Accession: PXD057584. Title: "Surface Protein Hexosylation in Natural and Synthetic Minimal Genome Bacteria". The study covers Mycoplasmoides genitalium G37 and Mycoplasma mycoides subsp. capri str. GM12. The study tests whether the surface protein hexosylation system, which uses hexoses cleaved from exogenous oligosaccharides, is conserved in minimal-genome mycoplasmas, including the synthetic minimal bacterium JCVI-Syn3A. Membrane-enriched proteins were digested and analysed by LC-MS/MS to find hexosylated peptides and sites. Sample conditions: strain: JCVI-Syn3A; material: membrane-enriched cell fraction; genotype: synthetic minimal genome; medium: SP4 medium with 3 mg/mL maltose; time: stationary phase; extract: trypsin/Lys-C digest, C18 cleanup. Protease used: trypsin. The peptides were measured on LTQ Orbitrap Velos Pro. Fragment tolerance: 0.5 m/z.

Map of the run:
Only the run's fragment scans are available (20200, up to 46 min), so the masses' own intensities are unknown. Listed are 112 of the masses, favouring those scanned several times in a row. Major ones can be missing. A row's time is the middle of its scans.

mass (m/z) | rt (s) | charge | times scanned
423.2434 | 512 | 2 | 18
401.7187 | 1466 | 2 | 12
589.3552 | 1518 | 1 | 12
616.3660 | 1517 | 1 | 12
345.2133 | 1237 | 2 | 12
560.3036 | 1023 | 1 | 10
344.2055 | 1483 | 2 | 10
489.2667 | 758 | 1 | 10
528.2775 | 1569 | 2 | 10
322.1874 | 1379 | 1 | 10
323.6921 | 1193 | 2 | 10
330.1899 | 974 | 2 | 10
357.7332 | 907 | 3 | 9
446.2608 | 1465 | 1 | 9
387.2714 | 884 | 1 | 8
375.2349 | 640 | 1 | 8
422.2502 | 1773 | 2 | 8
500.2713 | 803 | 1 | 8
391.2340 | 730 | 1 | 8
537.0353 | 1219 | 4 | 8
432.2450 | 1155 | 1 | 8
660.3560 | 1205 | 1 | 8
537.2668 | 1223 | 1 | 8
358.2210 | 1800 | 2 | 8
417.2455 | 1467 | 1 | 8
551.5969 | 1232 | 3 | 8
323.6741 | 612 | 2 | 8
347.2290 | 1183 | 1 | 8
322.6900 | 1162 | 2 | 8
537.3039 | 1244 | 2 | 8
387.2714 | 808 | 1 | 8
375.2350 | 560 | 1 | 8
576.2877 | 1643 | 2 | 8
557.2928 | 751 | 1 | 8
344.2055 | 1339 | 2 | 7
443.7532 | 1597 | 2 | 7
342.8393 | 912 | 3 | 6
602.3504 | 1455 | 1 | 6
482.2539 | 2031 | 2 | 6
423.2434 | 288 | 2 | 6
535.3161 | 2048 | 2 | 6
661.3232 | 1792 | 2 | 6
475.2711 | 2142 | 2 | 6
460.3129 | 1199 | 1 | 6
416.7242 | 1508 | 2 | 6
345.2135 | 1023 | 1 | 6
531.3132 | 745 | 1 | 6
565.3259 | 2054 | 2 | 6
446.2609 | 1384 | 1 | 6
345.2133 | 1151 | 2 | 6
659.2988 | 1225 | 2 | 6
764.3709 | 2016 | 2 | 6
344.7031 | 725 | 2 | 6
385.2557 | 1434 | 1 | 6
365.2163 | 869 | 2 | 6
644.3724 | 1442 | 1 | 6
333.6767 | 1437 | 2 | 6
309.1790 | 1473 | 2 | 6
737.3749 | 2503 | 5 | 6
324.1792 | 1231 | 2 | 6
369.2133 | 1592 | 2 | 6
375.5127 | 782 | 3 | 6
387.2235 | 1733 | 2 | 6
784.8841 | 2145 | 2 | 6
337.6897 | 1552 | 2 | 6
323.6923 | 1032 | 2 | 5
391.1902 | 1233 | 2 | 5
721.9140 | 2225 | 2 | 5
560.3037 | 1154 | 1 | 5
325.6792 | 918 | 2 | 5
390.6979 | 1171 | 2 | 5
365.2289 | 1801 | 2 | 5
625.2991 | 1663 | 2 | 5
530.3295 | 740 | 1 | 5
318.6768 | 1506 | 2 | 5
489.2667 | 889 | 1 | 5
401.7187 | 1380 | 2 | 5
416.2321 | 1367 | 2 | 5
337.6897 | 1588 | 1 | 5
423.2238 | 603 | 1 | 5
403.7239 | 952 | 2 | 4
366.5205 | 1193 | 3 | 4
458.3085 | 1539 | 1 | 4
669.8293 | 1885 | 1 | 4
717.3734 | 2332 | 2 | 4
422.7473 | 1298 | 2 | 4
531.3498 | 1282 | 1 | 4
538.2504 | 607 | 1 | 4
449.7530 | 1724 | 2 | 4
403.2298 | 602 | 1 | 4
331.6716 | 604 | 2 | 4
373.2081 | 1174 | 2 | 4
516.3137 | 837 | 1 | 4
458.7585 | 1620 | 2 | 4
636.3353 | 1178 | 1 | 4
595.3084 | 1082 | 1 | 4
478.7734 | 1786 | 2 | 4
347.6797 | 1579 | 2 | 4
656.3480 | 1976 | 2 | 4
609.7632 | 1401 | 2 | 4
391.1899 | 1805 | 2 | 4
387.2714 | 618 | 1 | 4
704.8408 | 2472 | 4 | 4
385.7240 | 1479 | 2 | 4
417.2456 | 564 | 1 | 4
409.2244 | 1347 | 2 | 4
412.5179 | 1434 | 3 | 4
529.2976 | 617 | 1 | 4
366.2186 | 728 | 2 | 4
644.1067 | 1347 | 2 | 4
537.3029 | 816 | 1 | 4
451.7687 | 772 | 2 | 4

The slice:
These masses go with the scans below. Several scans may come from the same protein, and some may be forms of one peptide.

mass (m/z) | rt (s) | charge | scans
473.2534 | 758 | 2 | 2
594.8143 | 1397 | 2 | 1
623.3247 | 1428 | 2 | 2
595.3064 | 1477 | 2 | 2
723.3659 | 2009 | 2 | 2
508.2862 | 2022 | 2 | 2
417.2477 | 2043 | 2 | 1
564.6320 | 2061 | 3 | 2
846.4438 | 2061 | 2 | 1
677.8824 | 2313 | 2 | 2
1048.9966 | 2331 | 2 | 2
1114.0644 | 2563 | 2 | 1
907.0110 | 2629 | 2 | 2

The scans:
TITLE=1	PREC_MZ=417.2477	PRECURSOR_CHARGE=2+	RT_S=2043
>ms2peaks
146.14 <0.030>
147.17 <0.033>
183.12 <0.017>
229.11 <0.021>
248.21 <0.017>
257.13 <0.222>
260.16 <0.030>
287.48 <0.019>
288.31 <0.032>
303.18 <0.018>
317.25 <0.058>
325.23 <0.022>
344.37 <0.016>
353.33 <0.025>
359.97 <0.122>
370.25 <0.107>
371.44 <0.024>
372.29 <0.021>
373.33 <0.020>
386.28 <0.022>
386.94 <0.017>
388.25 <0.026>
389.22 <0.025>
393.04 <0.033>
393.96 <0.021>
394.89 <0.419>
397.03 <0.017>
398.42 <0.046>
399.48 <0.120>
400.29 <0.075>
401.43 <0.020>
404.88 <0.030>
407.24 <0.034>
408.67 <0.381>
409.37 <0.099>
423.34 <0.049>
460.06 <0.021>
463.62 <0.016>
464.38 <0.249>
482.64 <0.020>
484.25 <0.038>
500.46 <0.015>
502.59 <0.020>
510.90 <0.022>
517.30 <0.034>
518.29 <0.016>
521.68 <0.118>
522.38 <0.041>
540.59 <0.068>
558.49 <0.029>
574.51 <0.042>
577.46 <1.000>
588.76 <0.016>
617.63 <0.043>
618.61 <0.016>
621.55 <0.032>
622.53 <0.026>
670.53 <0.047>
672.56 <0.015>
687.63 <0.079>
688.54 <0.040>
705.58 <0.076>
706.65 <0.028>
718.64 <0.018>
Candidates:
#1 (cam)-AQIFGIK (fairly high, 85%)
From: DNA-directed RNA polymerase subunit beta' (rpoC, Q6MRX5, Mycoplasma mycoides)
Matched peaks: 147.17 (y1+), 257.13 (b2+), 260.16 (y2+), 317.25 (y3+), 370.25 (b3+), 371.44 (b3+ isotope), 408.67 (precursor-H2O++), 464.38 (y4+), 517.30 (b4+), 518.29 (b4+ isotope), 574.51 (b5+), 577.46 (y5+), 670.53 (b6-NH3+), 705.58 (y6+), 706.65 (y6+ isotope)

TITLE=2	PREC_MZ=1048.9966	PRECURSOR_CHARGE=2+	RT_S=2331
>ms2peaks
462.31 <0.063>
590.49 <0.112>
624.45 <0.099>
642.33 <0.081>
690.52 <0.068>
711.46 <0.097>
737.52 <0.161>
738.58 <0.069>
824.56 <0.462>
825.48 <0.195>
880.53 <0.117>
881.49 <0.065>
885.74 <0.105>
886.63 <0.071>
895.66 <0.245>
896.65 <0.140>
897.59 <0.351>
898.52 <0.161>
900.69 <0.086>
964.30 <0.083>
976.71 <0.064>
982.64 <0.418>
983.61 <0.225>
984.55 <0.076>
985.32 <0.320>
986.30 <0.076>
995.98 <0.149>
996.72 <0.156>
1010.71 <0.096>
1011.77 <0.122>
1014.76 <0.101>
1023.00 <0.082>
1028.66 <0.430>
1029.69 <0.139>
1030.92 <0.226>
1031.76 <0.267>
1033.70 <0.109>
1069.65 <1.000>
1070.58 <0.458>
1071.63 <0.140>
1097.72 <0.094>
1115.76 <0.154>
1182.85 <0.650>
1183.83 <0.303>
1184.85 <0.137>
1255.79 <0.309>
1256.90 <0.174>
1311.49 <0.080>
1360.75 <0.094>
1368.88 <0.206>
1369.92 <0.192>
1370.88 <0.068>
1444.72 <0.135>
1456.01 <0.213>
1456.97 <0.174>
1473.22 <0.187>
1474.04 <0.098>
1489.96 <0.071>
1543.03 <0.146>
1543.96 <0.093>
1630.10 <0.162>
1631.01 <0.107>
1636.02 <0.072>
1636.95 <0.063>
Candidates:
#1 (cam)-APLESSSWLSSASFQDTAR (low, 55%)
#2 APLE(cam)SSSWLSSASFQDTAR (very low, 15%)
Localization is not certain.
From: DNA-directed RNA polymerase subunit beta' (rpoC, Q6MRX5, Mycoplasma mycoides), if the peptide is right
Matched peaks (top candidate): 462.31 (y4+), 590.49 (y5+), 624.45 (b6-H2O+), 711.46 (b7-H2O+), 737.52 (y6+), 738.58 (y6+ isotope), 824.56 (y7+), 825.48 (y7+ isotope), 895.66 (y8+), 896.65 (y8+ isotope), 897.59 (b8-H2O+), 898.52 (b8-H2O+ isotope), 982.64 (y9+), 983.61 (y9+ isotope), 985.32 (y18++), 1010.71 (b9-H2O+), 1028.66 (b9+), 1029.69 (b9+ isotope), 1069.65 (y10+), 1070.58 (y10+ isotope), 1097.72 (b10-H2O+), 1115.76 (b10+), 1182.85 (y11+), 1183.83 (y11+ isotope), 1255.79 (b12-H2O+), 1256.90 (b12-H2O+ isotope), 1360.75 (b13+), 1368.88 (y12+), 1369.92 (y12+ isotope), 1456.01 (y13+), 1456.97 (y13+ isotope), 1489.96 (b14-H2O+), 1543.03 (y14+), 1543.96 (y14+ isotope), 1636.02 (b15+), 1636.95 (b15+ isotope)

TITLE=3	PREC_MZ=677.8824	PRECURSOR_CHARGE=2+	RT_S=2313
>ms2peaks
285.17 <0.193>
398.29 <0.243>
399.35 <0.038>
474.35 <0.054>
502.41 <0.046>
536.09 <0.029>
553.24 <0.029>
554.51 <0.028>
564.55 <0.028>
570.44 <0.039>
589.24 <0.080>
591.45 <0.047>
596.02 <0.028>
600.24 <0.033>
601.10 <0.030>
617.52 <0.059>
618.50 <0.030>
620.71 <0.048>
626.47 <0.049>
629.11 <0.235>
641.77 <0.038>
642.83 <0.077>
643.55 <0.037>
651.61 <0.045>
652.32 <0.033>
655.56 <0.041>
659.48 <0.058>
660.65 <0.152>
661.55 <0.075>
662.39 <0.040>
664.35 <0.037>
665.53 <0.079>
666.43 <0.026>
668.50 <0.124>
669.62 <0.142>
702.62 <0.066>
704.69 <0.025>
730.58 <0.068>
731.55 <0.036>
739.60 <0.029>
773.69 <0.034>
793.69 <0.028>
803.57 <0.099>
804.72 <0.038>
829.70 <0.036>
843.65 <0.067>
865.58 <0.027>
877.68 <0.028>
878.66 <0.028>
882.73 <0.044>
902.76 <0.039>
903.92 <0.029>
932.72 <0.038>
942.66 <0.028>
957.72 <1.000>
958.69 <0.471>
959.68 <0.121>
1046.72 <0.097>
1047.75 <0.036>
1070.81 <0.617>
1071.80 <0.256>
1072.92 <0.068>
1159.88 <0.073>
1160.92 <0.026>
Candidates:
#1 (cam)-VQLPSGVDIEIK (very low, 35%)
From: Small ribosomal subunit protein uS10 (rpsJ, Q6MSM5, Mycoplasma mycoides), if the peptide is right
Matched peaks: 285.17 (b2+), 398.29 (b3+), 399.35 (b3+ isotope), 502.41 (y4+), 554.51 (a5+), 564.55 (b5-H2O+), 617.52 (y5+), 618.50 (y5+ isotope), 773.69 (y7+), 843.65 (y8-NH3+), 957.72 (y9+), 958.69 (y9+ isotope), 1070.81 (y10+), 1071.80 (y10+ isotope)

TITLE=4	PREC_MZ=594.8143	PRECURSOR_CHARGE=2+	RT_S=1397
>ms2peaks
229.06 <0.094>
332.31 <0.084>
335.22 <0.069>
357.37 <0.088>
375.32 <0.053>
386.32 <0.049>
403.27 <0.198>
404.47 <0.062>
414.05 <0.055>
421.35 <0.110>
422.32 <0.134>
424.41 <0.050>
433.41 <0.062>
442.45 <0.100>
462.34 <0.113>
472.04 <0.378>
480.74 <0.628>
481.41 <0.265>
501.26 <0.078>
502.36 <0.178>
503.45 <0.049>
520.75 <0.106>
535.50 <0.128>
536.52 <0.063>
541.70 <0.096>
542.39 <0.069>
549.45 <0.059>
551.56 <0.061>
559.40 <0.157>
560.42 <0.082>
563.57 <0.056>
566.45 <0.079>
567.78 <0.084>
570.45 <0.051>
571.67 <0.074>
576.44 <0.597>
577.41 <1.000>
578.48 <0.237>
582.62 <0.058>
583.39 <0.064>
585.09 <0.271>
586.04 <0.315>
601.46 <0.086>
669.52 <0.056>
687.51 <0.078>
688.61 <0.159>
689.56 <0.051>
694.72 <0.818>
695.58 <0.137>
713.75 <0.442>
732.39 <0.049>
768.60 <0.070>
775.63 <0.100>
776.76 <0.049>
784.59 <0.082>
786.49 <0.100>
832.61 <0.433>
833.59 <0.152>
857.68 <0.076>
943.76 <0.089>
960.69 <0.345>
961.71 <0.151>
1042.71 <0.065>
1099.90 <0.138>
Candidates:
#1 VEQGSSVVAGQK (high, 99%)
From: DNA-directed RNA polymerase subunit beta' (rpoC, Q6MRX5, Mycoplasma mycoides)
Matched peaks: 229.06 (b2+), 332.31 (y3+), 357.37 (b3+), 403.27 (y4+), 404.47 (y4+ isotope), 472.04 (y10-H2O++), 480.74 (y10++), 501.26 (b5+), 502.36 (y5+), 503.45 (y5+ isotope), 570.45 (b6-H2O+), 583.39 (y6-H2O+), 586.04 (precursor-H2O++), 601.46 (y6+), 669.52 (b7-H2O+), 687.51 (b7+), 688.61 (y7+), 689.56 (y7+ isotope), 768.60 (b8-H2O+), 775.63 (y8+), 776.76 (y8+ isotope), 786.49 (b8+), 832.61 (y9+), 833.59 (y9+ isotope), 857.68 (b9+), 960.69 (y10+), 961.71 (y10+ isotope), 1042.71 (b11+)

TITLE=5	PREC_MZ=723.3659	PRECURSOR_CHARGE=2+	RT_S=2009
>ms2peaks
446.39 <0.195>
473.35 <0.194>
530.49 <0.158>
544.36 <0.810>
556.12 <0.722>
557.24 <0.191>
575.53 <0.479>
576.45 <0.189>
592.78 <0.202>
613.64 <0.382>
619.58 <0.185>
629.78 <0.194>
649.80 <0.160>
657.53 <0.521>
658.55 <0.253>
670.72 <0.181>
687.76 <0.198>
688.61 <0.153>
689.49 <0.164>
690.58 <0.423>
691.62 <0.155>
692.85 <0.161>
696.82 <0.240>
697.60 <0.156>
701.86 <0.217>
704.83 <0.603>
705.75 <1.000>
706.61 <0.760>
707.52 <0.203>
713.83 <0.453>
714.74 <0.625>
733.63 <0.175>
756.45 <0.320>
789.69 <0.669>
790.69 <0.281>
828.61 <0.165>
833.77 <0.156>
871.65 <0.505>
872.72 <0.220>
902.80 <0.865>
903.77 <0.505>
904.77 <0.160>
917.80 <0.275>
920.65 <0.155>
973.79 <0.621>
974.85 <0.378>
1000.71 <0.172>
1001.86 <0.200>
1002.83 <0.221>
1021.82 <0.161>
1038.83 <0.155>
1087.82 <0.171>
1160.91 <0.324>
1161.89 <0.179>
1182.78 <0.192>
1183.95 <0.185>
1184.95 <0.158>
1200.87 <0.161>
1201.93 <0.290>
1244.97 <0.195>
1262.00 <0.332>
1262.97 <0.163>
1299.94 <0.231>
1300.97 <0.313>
Candidates:
#1 GYDHAIVDQ(deam)SIVK (high, 99%)
From: Small ribosomal subunit protein uS10 (rpsJ, Q6MSM5, Mycoplasma mycoides)
Matched peaks: 446.39 (y4+), 473.35 (b4+), 544.36 (b5+), 556.12 (y10++), 575.53 (y5+), 576.45 (y5+ isotope), 613.64 (y11++), 657.53 (b6+), 658.55 (b6+ isotope), 690.58 (y6+), 691.62 (y6+ isotope), 714.74 (precursor-H2O++), 756.45 (b7+), 789.69 (y7+), 790.69 (y7+ isotope), 871.65 (b8+), 872.72 (b8+ isotope), 902.80 (y8+), 903.77 (y8+ isotope), 973.79 (y9+), 974.85 (y9+ isotope), 1000.71 (b9+), 1087.82 (b10+), 1182.78 (b11-H2O+), 1200.87 (b11+), 1299.94 (b12+)

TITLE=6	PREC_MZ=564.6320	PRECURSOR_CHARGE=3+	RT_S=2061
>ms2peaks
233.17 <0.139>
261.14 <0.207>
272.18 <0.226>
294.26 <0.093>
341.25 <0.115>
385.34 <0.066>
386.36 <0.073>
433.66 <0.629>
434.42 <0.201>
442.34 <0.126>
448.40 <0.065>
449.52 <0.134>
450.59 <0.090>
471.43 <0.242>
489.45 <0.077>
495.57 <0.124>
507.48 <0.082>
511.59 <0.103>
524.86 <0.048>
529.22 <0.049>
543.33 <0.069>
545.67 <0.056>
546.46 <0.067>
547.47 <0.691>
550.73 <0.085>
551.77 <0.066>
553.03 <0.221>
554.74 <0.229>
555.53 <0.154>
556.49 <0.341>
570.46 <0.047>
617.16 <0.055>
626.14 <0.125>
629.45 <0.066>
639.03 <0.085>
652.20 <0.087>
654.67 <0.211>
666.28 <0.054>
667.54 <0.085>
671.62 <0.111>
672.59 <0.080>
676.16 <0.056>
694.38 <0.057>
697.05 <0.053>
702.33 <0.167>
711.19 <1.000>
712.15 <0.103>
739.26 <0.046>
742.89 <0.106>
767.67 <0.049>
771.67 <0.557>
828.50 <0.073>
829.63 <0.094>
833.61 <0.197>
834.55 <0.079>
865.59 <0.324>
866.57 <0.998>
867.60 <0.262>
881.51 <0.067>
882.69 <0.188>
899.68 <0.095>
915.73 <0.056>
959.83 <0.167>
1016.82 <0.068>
Candidates:
#1 HTGGVAGNVDITQGLPR (high, 99%)
From: DNA-directed RNA polymerase subunit beta' (rpoC, Q6MRX5, Mycoplasma mycoides)
Matched peaks: 272.18 (y2+), 385.34 (y3+), 442.34 (y4+), 511.59 (b11++), 556.49 (y10++), 570.46 (y5+), 626.14 (b13++), 654.67 (b14++), 671.62 (y6+), 694.38 (b8+), 711.19 (b15++), 881.51 (y8-H2O+), 899.68 (y8+)

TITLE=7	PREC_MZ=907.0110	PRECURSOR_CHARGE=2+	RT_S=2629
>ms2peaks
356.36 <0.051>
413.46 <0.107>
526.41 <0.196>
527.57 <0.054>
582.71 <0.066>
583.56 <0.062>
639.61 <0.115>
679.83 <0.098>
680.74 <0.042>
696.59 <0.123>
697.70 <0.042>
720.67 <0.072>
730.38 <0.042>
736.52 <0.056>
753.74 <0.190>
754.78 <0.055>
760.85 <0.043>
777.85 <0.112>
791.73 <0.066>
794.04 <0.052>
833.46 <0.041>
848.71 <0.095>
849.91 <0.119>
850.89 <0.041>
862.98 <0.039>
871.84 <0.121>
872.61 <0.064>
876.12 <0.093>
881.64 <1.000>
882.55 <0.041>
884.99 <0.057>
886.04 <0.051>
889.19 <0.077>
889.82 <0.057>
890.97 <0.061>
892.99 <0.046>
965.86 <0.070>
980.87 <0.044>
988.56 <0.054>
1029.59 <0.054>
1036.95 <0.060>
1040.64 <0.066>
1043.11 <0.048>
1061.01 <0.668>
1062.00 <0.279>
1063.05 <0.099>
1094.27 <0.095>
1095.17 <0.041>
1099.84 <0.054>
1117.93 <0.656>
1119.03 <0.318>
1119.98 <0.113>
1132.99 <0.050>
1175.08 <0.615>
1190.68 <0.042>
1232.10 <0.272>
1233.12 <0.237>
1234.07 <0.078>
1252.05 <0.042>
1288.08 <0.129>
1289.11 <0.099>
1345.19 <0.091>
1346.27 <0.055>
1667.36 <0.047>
Candidates:
#1 (cam)-LLEILNPTAATMDILK (very low, 35%)
#2 LLE(cam)ILNPTAATMDILK (very low, 30%)
Localization is not certain.
From: Small ribosomal subunit protein uS10 (rpsJ, Q6MSM5, Mycoplasma mycoides), if the peptide is right
Matched peaks (top candidate): 356.36 (y3-NH3+), 413.46 (b3+), 526.41 (b4+), 527.57 (b4+ isotope), 639.61 (b5+), 720.67 (y6+), 736.52 (b6-NH3+), 753.74 (b6+), 754.78 (b6+ isotope), 791.73 (y7+), 1061.01 (y10+), 1062.00 (y10+ isotope), 1175.08 (y11+), 1288.08 (y12+), 1289.11 (y12+ isotope), 1667.36 (b15+)

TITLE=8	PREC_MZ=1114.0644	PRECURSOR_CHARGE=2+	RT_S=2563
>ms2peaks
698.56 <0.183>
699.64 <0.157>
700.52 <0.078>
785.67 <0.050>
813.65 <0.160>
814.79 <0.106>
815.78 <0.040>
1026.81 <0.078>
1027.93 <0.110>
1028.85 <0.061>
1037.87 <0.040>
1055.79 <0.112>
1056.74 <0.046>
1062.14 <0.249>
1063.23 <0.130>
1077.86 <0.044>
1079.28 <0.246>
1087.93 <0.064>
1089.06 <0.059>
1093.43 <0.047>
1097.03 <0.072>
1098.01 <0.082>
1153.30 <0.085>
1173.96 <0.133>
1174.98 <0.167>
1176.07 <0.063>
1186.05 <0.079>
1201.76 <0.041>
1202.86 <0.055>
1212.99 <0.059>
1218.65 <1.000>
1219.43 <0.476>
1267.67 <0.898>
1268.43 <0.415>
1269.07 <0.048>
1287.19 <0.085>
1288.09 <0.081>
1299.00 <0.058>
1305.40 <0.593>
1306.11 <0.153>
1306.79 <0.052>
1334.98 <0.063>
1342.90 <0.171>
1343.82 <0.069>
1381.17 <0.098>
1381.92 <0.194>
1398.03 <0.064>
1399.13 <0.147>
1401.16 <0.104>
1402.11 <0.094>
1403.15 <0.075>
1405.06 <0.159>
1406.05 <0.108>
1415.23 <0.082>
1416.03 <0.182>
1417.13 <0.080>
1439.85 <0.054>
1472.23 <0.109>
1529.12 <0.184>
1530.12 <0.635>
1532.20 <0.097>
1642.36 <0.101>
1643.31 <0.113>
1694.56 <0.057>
Candidates:
#1 NNDEIIGANIFNVDPNLNLK (fairly high, 90%)
From: tRNA binding domain protein (TS59_0753, A0AAE2JTF2, Mycoplasma mycoides)
Matched peaks: 698.56 (y6+), 813.65 (y7+), 814.79 (y7+ isotope), 1026.81 (y9+), 1037.87 (b10-NH3+), 1173.96 (y10+), 1201.76 (b11+), 1269.07 (y11-H2O+), 1287.19 (y11+), 1288.09 (y11+ isotope), 1299.00 (b12-NH3+), 1398.03 (b13-NH3+), 1401.16 (y12+), 1402.11 (y12+ isotope), 1472.23 (y13+), 1529.12 (y14+), 1530.12 (b14+), 1642.36 (y15+), 1643.31 (y15+ isotope)

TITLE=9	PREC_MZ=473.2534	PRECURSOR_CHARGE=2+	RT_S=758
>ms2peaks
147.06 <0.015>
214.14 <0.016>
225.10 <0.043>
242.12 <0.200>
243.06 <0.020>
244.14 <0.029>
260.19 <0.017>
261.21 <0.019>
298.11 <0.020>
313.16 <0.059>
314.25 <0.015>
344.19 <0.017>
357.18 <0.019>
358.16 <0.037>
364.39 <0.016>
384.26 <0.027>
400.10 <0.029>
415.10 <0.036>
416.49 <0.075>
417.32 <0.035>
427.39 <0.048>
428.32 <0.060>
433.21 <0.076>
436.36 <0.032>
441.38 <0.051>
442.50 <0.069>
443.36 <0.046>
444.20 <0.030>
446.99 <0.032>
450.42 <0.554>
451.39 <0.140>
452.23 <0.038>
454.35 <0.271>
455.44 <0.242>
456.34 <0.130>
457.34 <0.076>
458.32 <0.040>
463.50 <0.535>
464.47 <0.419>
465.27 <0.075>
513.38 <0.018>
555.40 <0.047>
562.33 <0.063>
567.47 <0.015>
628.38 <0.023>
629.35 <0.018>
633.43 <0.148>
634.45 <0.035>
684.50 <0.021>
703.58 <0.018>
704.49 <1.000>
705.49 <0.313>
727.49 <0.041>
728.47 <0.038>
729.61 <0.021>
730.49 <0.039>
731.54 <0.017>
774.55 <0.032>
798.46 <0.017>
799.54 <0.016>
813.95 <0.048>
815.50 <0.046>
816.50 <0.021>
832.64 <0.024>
Candidates:
#1 IQAAEGTGAK (high, 99%)
From: Small ribosomal subunit protein uS10 (rpsJ, Q6MSM5, Mycoplasma mycoides)
Matched peaks: 225.10 (b2-NH3+), 242.12 (b2+), 313.16 (b3+), 358.16 (y4-H2O+), 384.26 (b4+), 433.21 (y5+), 562.33 (y6+), 633.43 (y7+), 634.45 (y7+ isotope), 704.49 (y8+), 705.49 (y8+ isotope)

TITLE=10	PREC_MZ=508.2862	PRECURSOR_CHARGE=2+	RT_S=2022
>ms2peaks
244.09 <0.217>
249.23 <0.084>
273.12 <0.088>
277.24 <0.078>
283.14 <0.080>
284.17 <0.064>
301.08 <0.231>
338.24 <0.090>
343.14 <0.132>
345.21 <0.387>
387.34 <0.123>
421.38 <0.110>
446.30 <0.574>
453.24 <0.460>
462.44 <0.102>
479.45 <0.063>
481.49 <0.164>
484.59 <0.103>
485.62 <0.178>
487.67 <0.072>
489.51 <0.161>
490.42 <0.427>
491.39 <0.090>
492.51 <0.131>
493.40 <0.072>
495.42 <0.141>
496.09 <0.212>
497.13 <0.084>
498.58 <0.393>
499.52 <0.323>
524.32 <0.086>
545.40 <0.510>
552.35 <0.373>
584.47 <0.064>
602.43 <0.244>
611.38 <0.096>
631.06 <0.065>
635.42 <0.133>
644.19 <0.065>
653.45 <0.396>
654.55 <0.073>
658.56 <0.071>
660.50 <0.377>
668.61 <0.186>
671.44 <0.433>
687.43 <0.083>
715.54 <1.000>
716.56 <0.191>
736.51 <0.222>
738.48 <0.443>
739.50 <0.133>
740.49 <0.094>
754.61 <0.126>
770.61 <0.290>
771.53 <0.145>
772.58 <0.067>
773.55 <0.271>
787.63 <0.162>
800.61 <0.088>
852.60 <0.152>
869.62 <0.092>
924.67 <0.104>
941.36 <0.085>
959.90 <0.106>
Candidates:
#1 ELLDVTTPK (fairly high, 95%)
From: DNA-directed RNA polymerase subunit beta' (rpoC, Q6MRX5, Mycoplasma mycoides)
Matched peaks: 244.09 (y2+), 338.24 (b3-H2O+), 345.21 (y3+), 387.34 (y7++), 446.30 (y4+), 545.40 (y5+), 552.35 (b5-H2O+), 653.45 (b6-H2O+), 654.55 (b6-H2O+ isotope), 660.50 (y6+), 671.44 (b6+), 773.55 (y7+), 869.62 (b8+)

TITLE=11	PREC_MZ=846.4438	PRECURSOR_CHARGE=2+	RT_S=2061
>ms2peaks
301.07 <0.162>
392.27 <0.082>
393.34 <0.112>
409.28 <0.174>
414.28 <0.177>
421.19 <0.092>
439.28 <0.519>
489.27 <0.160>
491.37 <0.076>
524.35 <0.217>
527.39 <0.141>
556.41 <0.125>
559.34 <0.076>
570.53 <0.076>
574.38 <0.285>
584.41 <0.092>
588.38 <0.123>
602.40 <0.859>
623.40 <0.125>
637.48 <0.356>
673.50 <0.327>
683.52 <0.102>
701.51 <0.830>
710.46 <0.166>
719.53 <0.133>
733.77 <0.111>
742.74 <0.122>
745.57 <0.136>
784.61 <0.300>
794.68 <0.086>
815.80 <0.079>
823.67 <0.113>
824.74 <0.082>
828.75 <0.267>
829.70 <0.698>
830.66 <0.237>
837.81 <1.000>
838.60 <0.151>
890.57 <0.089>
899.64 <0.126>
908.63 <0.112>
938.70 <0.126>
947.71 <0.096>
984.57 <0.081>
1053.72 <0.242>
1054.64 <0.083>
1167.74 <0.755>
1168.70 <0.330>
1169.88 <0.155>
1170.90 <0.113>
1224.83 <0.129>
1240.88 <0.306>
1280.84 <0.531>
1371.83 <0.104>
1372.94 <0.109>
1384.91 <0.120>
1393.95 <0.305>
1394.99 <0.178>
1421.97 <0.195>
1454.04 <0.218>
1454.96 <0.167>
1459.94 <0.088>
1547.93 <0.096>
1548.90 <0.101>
Candidates:
#1 HTGGVAGNVDITQGLPR (high, 99%)
From: DNA-directed RNA polymerase subunit beta' (rpoC, Q6MRX5, Mycoplasma mycoides)
Matched peaks: 570.53 (y5+), 784.61 (y7+), 837.81 (precursor-H2O++), 890.57 (b10-H2O+), 899.64 (y8+), 908.63 (b10+), 1240.88 (y12+), 1454.04 (y15+), 1454.96 (y15+ isotope)

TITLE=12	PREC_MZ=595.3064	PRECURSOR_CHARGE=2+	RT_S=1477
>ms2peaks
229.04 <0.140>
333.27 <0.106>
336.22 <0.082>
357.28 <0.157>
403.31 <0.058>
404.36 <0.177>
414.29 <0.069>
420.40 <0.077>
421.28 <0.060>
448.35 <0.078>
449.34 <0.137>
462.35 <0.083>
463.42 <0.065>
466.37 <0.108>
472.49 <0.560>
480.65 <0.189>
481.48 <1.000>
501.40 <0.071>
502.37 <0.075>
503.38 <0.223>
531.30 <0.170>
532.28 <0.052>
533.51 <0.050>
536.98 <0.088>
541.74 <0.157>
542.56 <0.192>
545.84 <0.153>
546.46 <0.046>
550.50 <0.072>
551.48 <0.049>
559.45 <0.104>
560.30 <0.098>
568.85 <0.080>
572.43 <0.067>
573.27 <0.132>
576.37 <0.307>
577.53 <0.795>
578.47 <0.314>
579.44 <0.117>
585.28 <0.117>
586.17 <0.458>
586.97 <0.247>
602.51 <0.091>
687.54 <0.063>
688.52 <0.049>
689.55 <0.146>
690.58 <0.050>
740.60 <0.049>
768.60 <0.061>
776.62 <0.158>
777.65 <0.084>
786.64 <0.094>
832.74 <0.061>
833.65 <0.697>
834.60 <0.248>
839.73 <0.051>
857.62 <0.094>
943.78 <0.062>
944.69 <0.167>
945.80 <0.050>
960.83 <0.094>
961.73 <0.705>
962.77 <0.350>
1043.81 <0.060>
Compared with scan 4, the neutral mass is about 0.98 Da heavier. Recurring here: scan 4's b2+, b3+, b5+, b7+, b8+ and b9+.
Candidates:
#1 VEQGSSVVAGQ(deam)K (high, 98%)
From: DNA-directed RNA polymerase subunit beta' (rpoC, Q6MRX5, Mycoplasma mycoides)
Matched peaks: 229.04 (b2+), 333.27 (y3+), 357.28 (b3+), 404.36 (y4+), 414.29 (b4+), 481.48 (y10++), 501.40 (b5+), 503.38 (y5+), 545.84 (y11++), 586.17 (precursor-H2O++), 602.51 (y6+), 687.54 (b7+), 689.55 (y7+), 690.58 (y7+ isotope), 768.60 (b8-H2O+), 776.62 (y8+), 777.65 (y8+ isotope), 786.64 (b8+), 833.65 (y9+), 834.60 (y9+ isotope), 839.73 (b9-H2O+), 857.62 (b9+), 943.78 (y10-H2O+), 944.69 (y10-NH3+), 945.80 (y10-NH3+ isotope), 961.73 (y10+), 962.77 (y10+ isotope), 1043.81 (b11+)

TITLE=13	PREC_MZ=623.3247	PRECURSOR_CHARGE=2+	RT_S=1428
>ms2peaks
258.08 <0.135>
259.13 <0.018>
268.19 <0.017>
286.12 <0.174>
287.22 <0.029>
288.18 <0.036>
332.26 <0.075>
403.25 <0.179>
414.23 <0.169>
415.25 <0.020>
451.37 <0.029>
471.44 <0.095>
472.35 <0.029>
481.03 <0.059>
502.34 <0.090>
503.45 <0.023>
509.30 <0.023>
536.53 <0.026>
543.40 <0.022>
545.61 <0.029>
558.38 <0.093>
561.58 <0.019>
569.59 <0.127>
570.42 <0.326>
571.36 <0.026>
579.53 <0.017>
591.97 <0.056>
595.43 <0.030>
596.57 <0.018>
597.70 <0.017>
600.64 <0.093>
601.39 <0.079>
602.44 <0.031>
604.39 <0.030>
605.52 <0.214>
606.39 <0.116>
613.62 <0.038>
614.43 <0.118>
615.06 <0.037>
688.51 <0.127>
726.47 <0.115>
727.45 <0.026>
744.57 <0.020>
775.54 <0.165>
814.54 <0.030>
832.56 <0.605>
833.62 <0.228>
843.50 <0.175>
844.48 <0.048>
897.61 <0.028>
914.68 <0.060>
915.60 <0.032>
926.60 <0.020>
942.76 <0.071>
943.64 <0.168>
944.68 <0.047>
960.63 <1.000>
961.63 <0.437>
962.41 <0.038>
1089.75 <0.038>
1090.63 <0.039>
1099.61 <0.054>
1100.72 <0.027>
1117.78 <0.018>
Compared with scan 4, the neutral mass is about 57.02 Da heavier. Shared peaks include that scan's y3+, y4+, y5+, y6+, y7+, y8+, y9+ and y10+. Moved by the same mass: scan 4's b2+ to 286.12, b3+ to 414.23, b5+ to 558.38, b8+ to 843.50, b11+ to 1099.61.
Candidates:
#1 (cam)-VEQGSSVVAGQK (medium, 70%)
#2 VE(cam)QGSSVVAGQK (very low, 10%)
Localization is not certain.
From: DNA-directed RNA polymerase subunit beta' (rpoC, Q6MRX5, Mycoplasma mycoides), if the peptide is right
Matched peaks (top candidate): 258.08 (a2+ or y2-NH3+), 268.19 (b2-H2O+), 286.12 (b2+), 332.26 (y3+), 403.25 (y4+), 414.23 (b3+), 415.25 (b3+ isotope), 471.44 (b4+), 472.35 (b4+ isotope), 502.34 (y5+), 503.45 (y5+ isotope), 558.38 (b5+), 601.39 (y6+), 602.44 (y6+ isotope), 614.43 (precursor-H2O++), 688.51 (y7+), 726.47 (b7-H2O+), 775.54 (y8+), 814.54 (y9-H2O+), 832.56 (y9+), 833.62 (y9+ isotope), 843.50 (b8+), 844.48 (b8+ isotope), 897.61 (b9-NH3+), 943.64 (y10-NH3+ or a10+), 960.63 (y10+), 961.63 (y10+ isotope), 1089.75 (y11+), 1099.61 (b11+), 1100.72 (b11+ isotope)

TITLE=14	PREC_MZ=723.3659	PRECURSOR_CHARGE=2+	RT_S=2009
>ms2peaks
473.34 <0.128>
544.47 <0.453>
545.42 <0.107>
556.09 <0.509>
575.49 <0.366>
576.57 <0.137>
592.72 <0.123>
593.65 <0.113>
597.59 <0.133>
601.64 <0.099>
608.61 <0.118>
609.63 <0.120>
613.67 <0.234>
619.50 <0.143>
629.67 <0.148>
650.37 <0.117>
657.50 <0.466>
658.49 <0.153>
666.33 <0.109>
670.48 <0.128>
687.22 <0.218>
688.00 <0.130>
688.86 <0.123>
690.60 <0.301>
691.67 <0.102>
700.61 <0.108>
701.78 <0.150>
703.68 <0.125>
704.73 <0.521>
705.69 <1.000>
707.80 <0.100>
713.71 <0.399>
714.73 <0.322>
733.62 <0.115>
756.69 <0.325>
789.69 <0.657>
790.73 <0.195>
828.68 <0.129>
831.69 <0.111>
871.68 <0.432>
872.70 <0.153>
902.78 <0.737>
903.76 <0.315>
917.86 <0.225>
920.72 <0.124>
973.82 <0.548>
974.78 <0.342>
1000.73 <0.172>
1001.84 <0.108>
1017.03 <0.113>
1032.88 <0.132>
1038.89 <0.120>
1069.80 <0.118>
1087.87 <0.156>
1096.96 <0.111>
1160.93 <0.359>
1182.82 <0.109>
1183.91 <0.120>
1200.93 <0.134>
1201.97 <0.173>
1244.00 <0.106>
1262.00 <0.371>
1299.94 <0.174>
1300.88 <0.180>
The same precursor as scan 5 and at about the same time. Shared peaks include scan 5's b12+, y5+, y6+, y7+, y8+, y9+, y10++ and y11++.
Candidates:
#1 GYDHAIVDQ(deam)SIVK (high, 98%)
From: Small ribosomal subunit protein uS10 (rpsJ, Q6MSM5, Mycoplasma mycoides)
Matched peaks: 473.34 (b4+), 544.47 (b5+), 545.42 (b5+ isotope), 556.09 (y10++), 575.49 (y5+), 576.57 (y5+ isotope), 613.67 (y11++), 657.50 (b6+), 658.49 (b6+ isotope), 690.60 (y6+), 691.67 (y6+ isotope), 756.69 (b7+), 789.69 (y7+), 790.73 (y7+ isotope), 871.68 (b8+), 872.70 (b8+ isotope), 902.78 (y8+), 903.76 (y8+ isotope), 973.82 (y9+), 974.78 (y9+ isotope), 1000.73 (b9+), 1001.84 (b9+ isotope), 1182.82 (b11-H2O+), 1200.93 (b11+), 1299.94 (b12+)

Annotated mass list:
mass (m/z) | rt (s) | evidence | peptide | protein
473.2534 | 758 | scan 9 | IQAAEGTGAK | rpsJ
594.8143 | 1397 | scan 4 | VEQGSSVVAGQK | rpoC
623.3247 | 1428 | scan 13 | (cam)-VEQGSSVVAGQK (uncertain) | rpoC, if the peptide is right
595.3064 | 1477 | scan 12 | VEQGSSVVAGQ(deam)K | rpoC
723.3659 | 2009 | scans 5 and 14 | GYDHAIVDQ(deam)SIVK | rpsJ
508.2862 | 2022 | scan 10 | ELLDVTTPK | rpoC
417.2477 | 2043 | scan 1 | (cam)-AQIFGIK | rpoC
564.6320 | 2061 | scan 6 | HTGGVAGNVDITQGLPR | rpoC
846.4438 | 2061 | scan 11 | HTGGVAGNVDITQGLPR | rpoC
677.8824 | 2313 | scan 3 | (cam)-VQLPSGVDIEIK (only a guess) | rpsJ, if the peptide is right
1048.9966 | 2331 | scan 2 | (cam)-APLESSSWLSSASFQDTAR (uncertain) | rpoC, if the peptide is right
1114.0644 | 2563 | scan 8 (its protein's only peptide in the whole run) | NNDEIIGANIFNVDPNLNLK | tRNA binding domain protein (A0AAE2JTF2) (rests on one peptide)
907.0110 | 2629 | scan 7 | (cam)-LLEILNPTAATMDILK (only a guess) | rpsJ, if the peptide is right

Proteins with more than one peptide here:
- Scans 1, 4, 6, 10, 11 and 12: 4 peptides of DNA-directed RNA polymerase subunit beta' (rpoC, Q6MRX5, Mycoplasma mycoides). These scans cover residues 998-1014, 1017-1025, 1072-1083 and 1178-1184 of its 1255 residues. Scans 2 and 13 may belong here too.
- Scans 5, 9 and 14: 2 peptides of Small ribosomal subunit protein uS10 (rpsJ, Q6MSM5, Mycoplasma mycoides). These scans cover residues 12-24 and 26-35 of its 102 residues. Scans 3 and 7 may belong here too.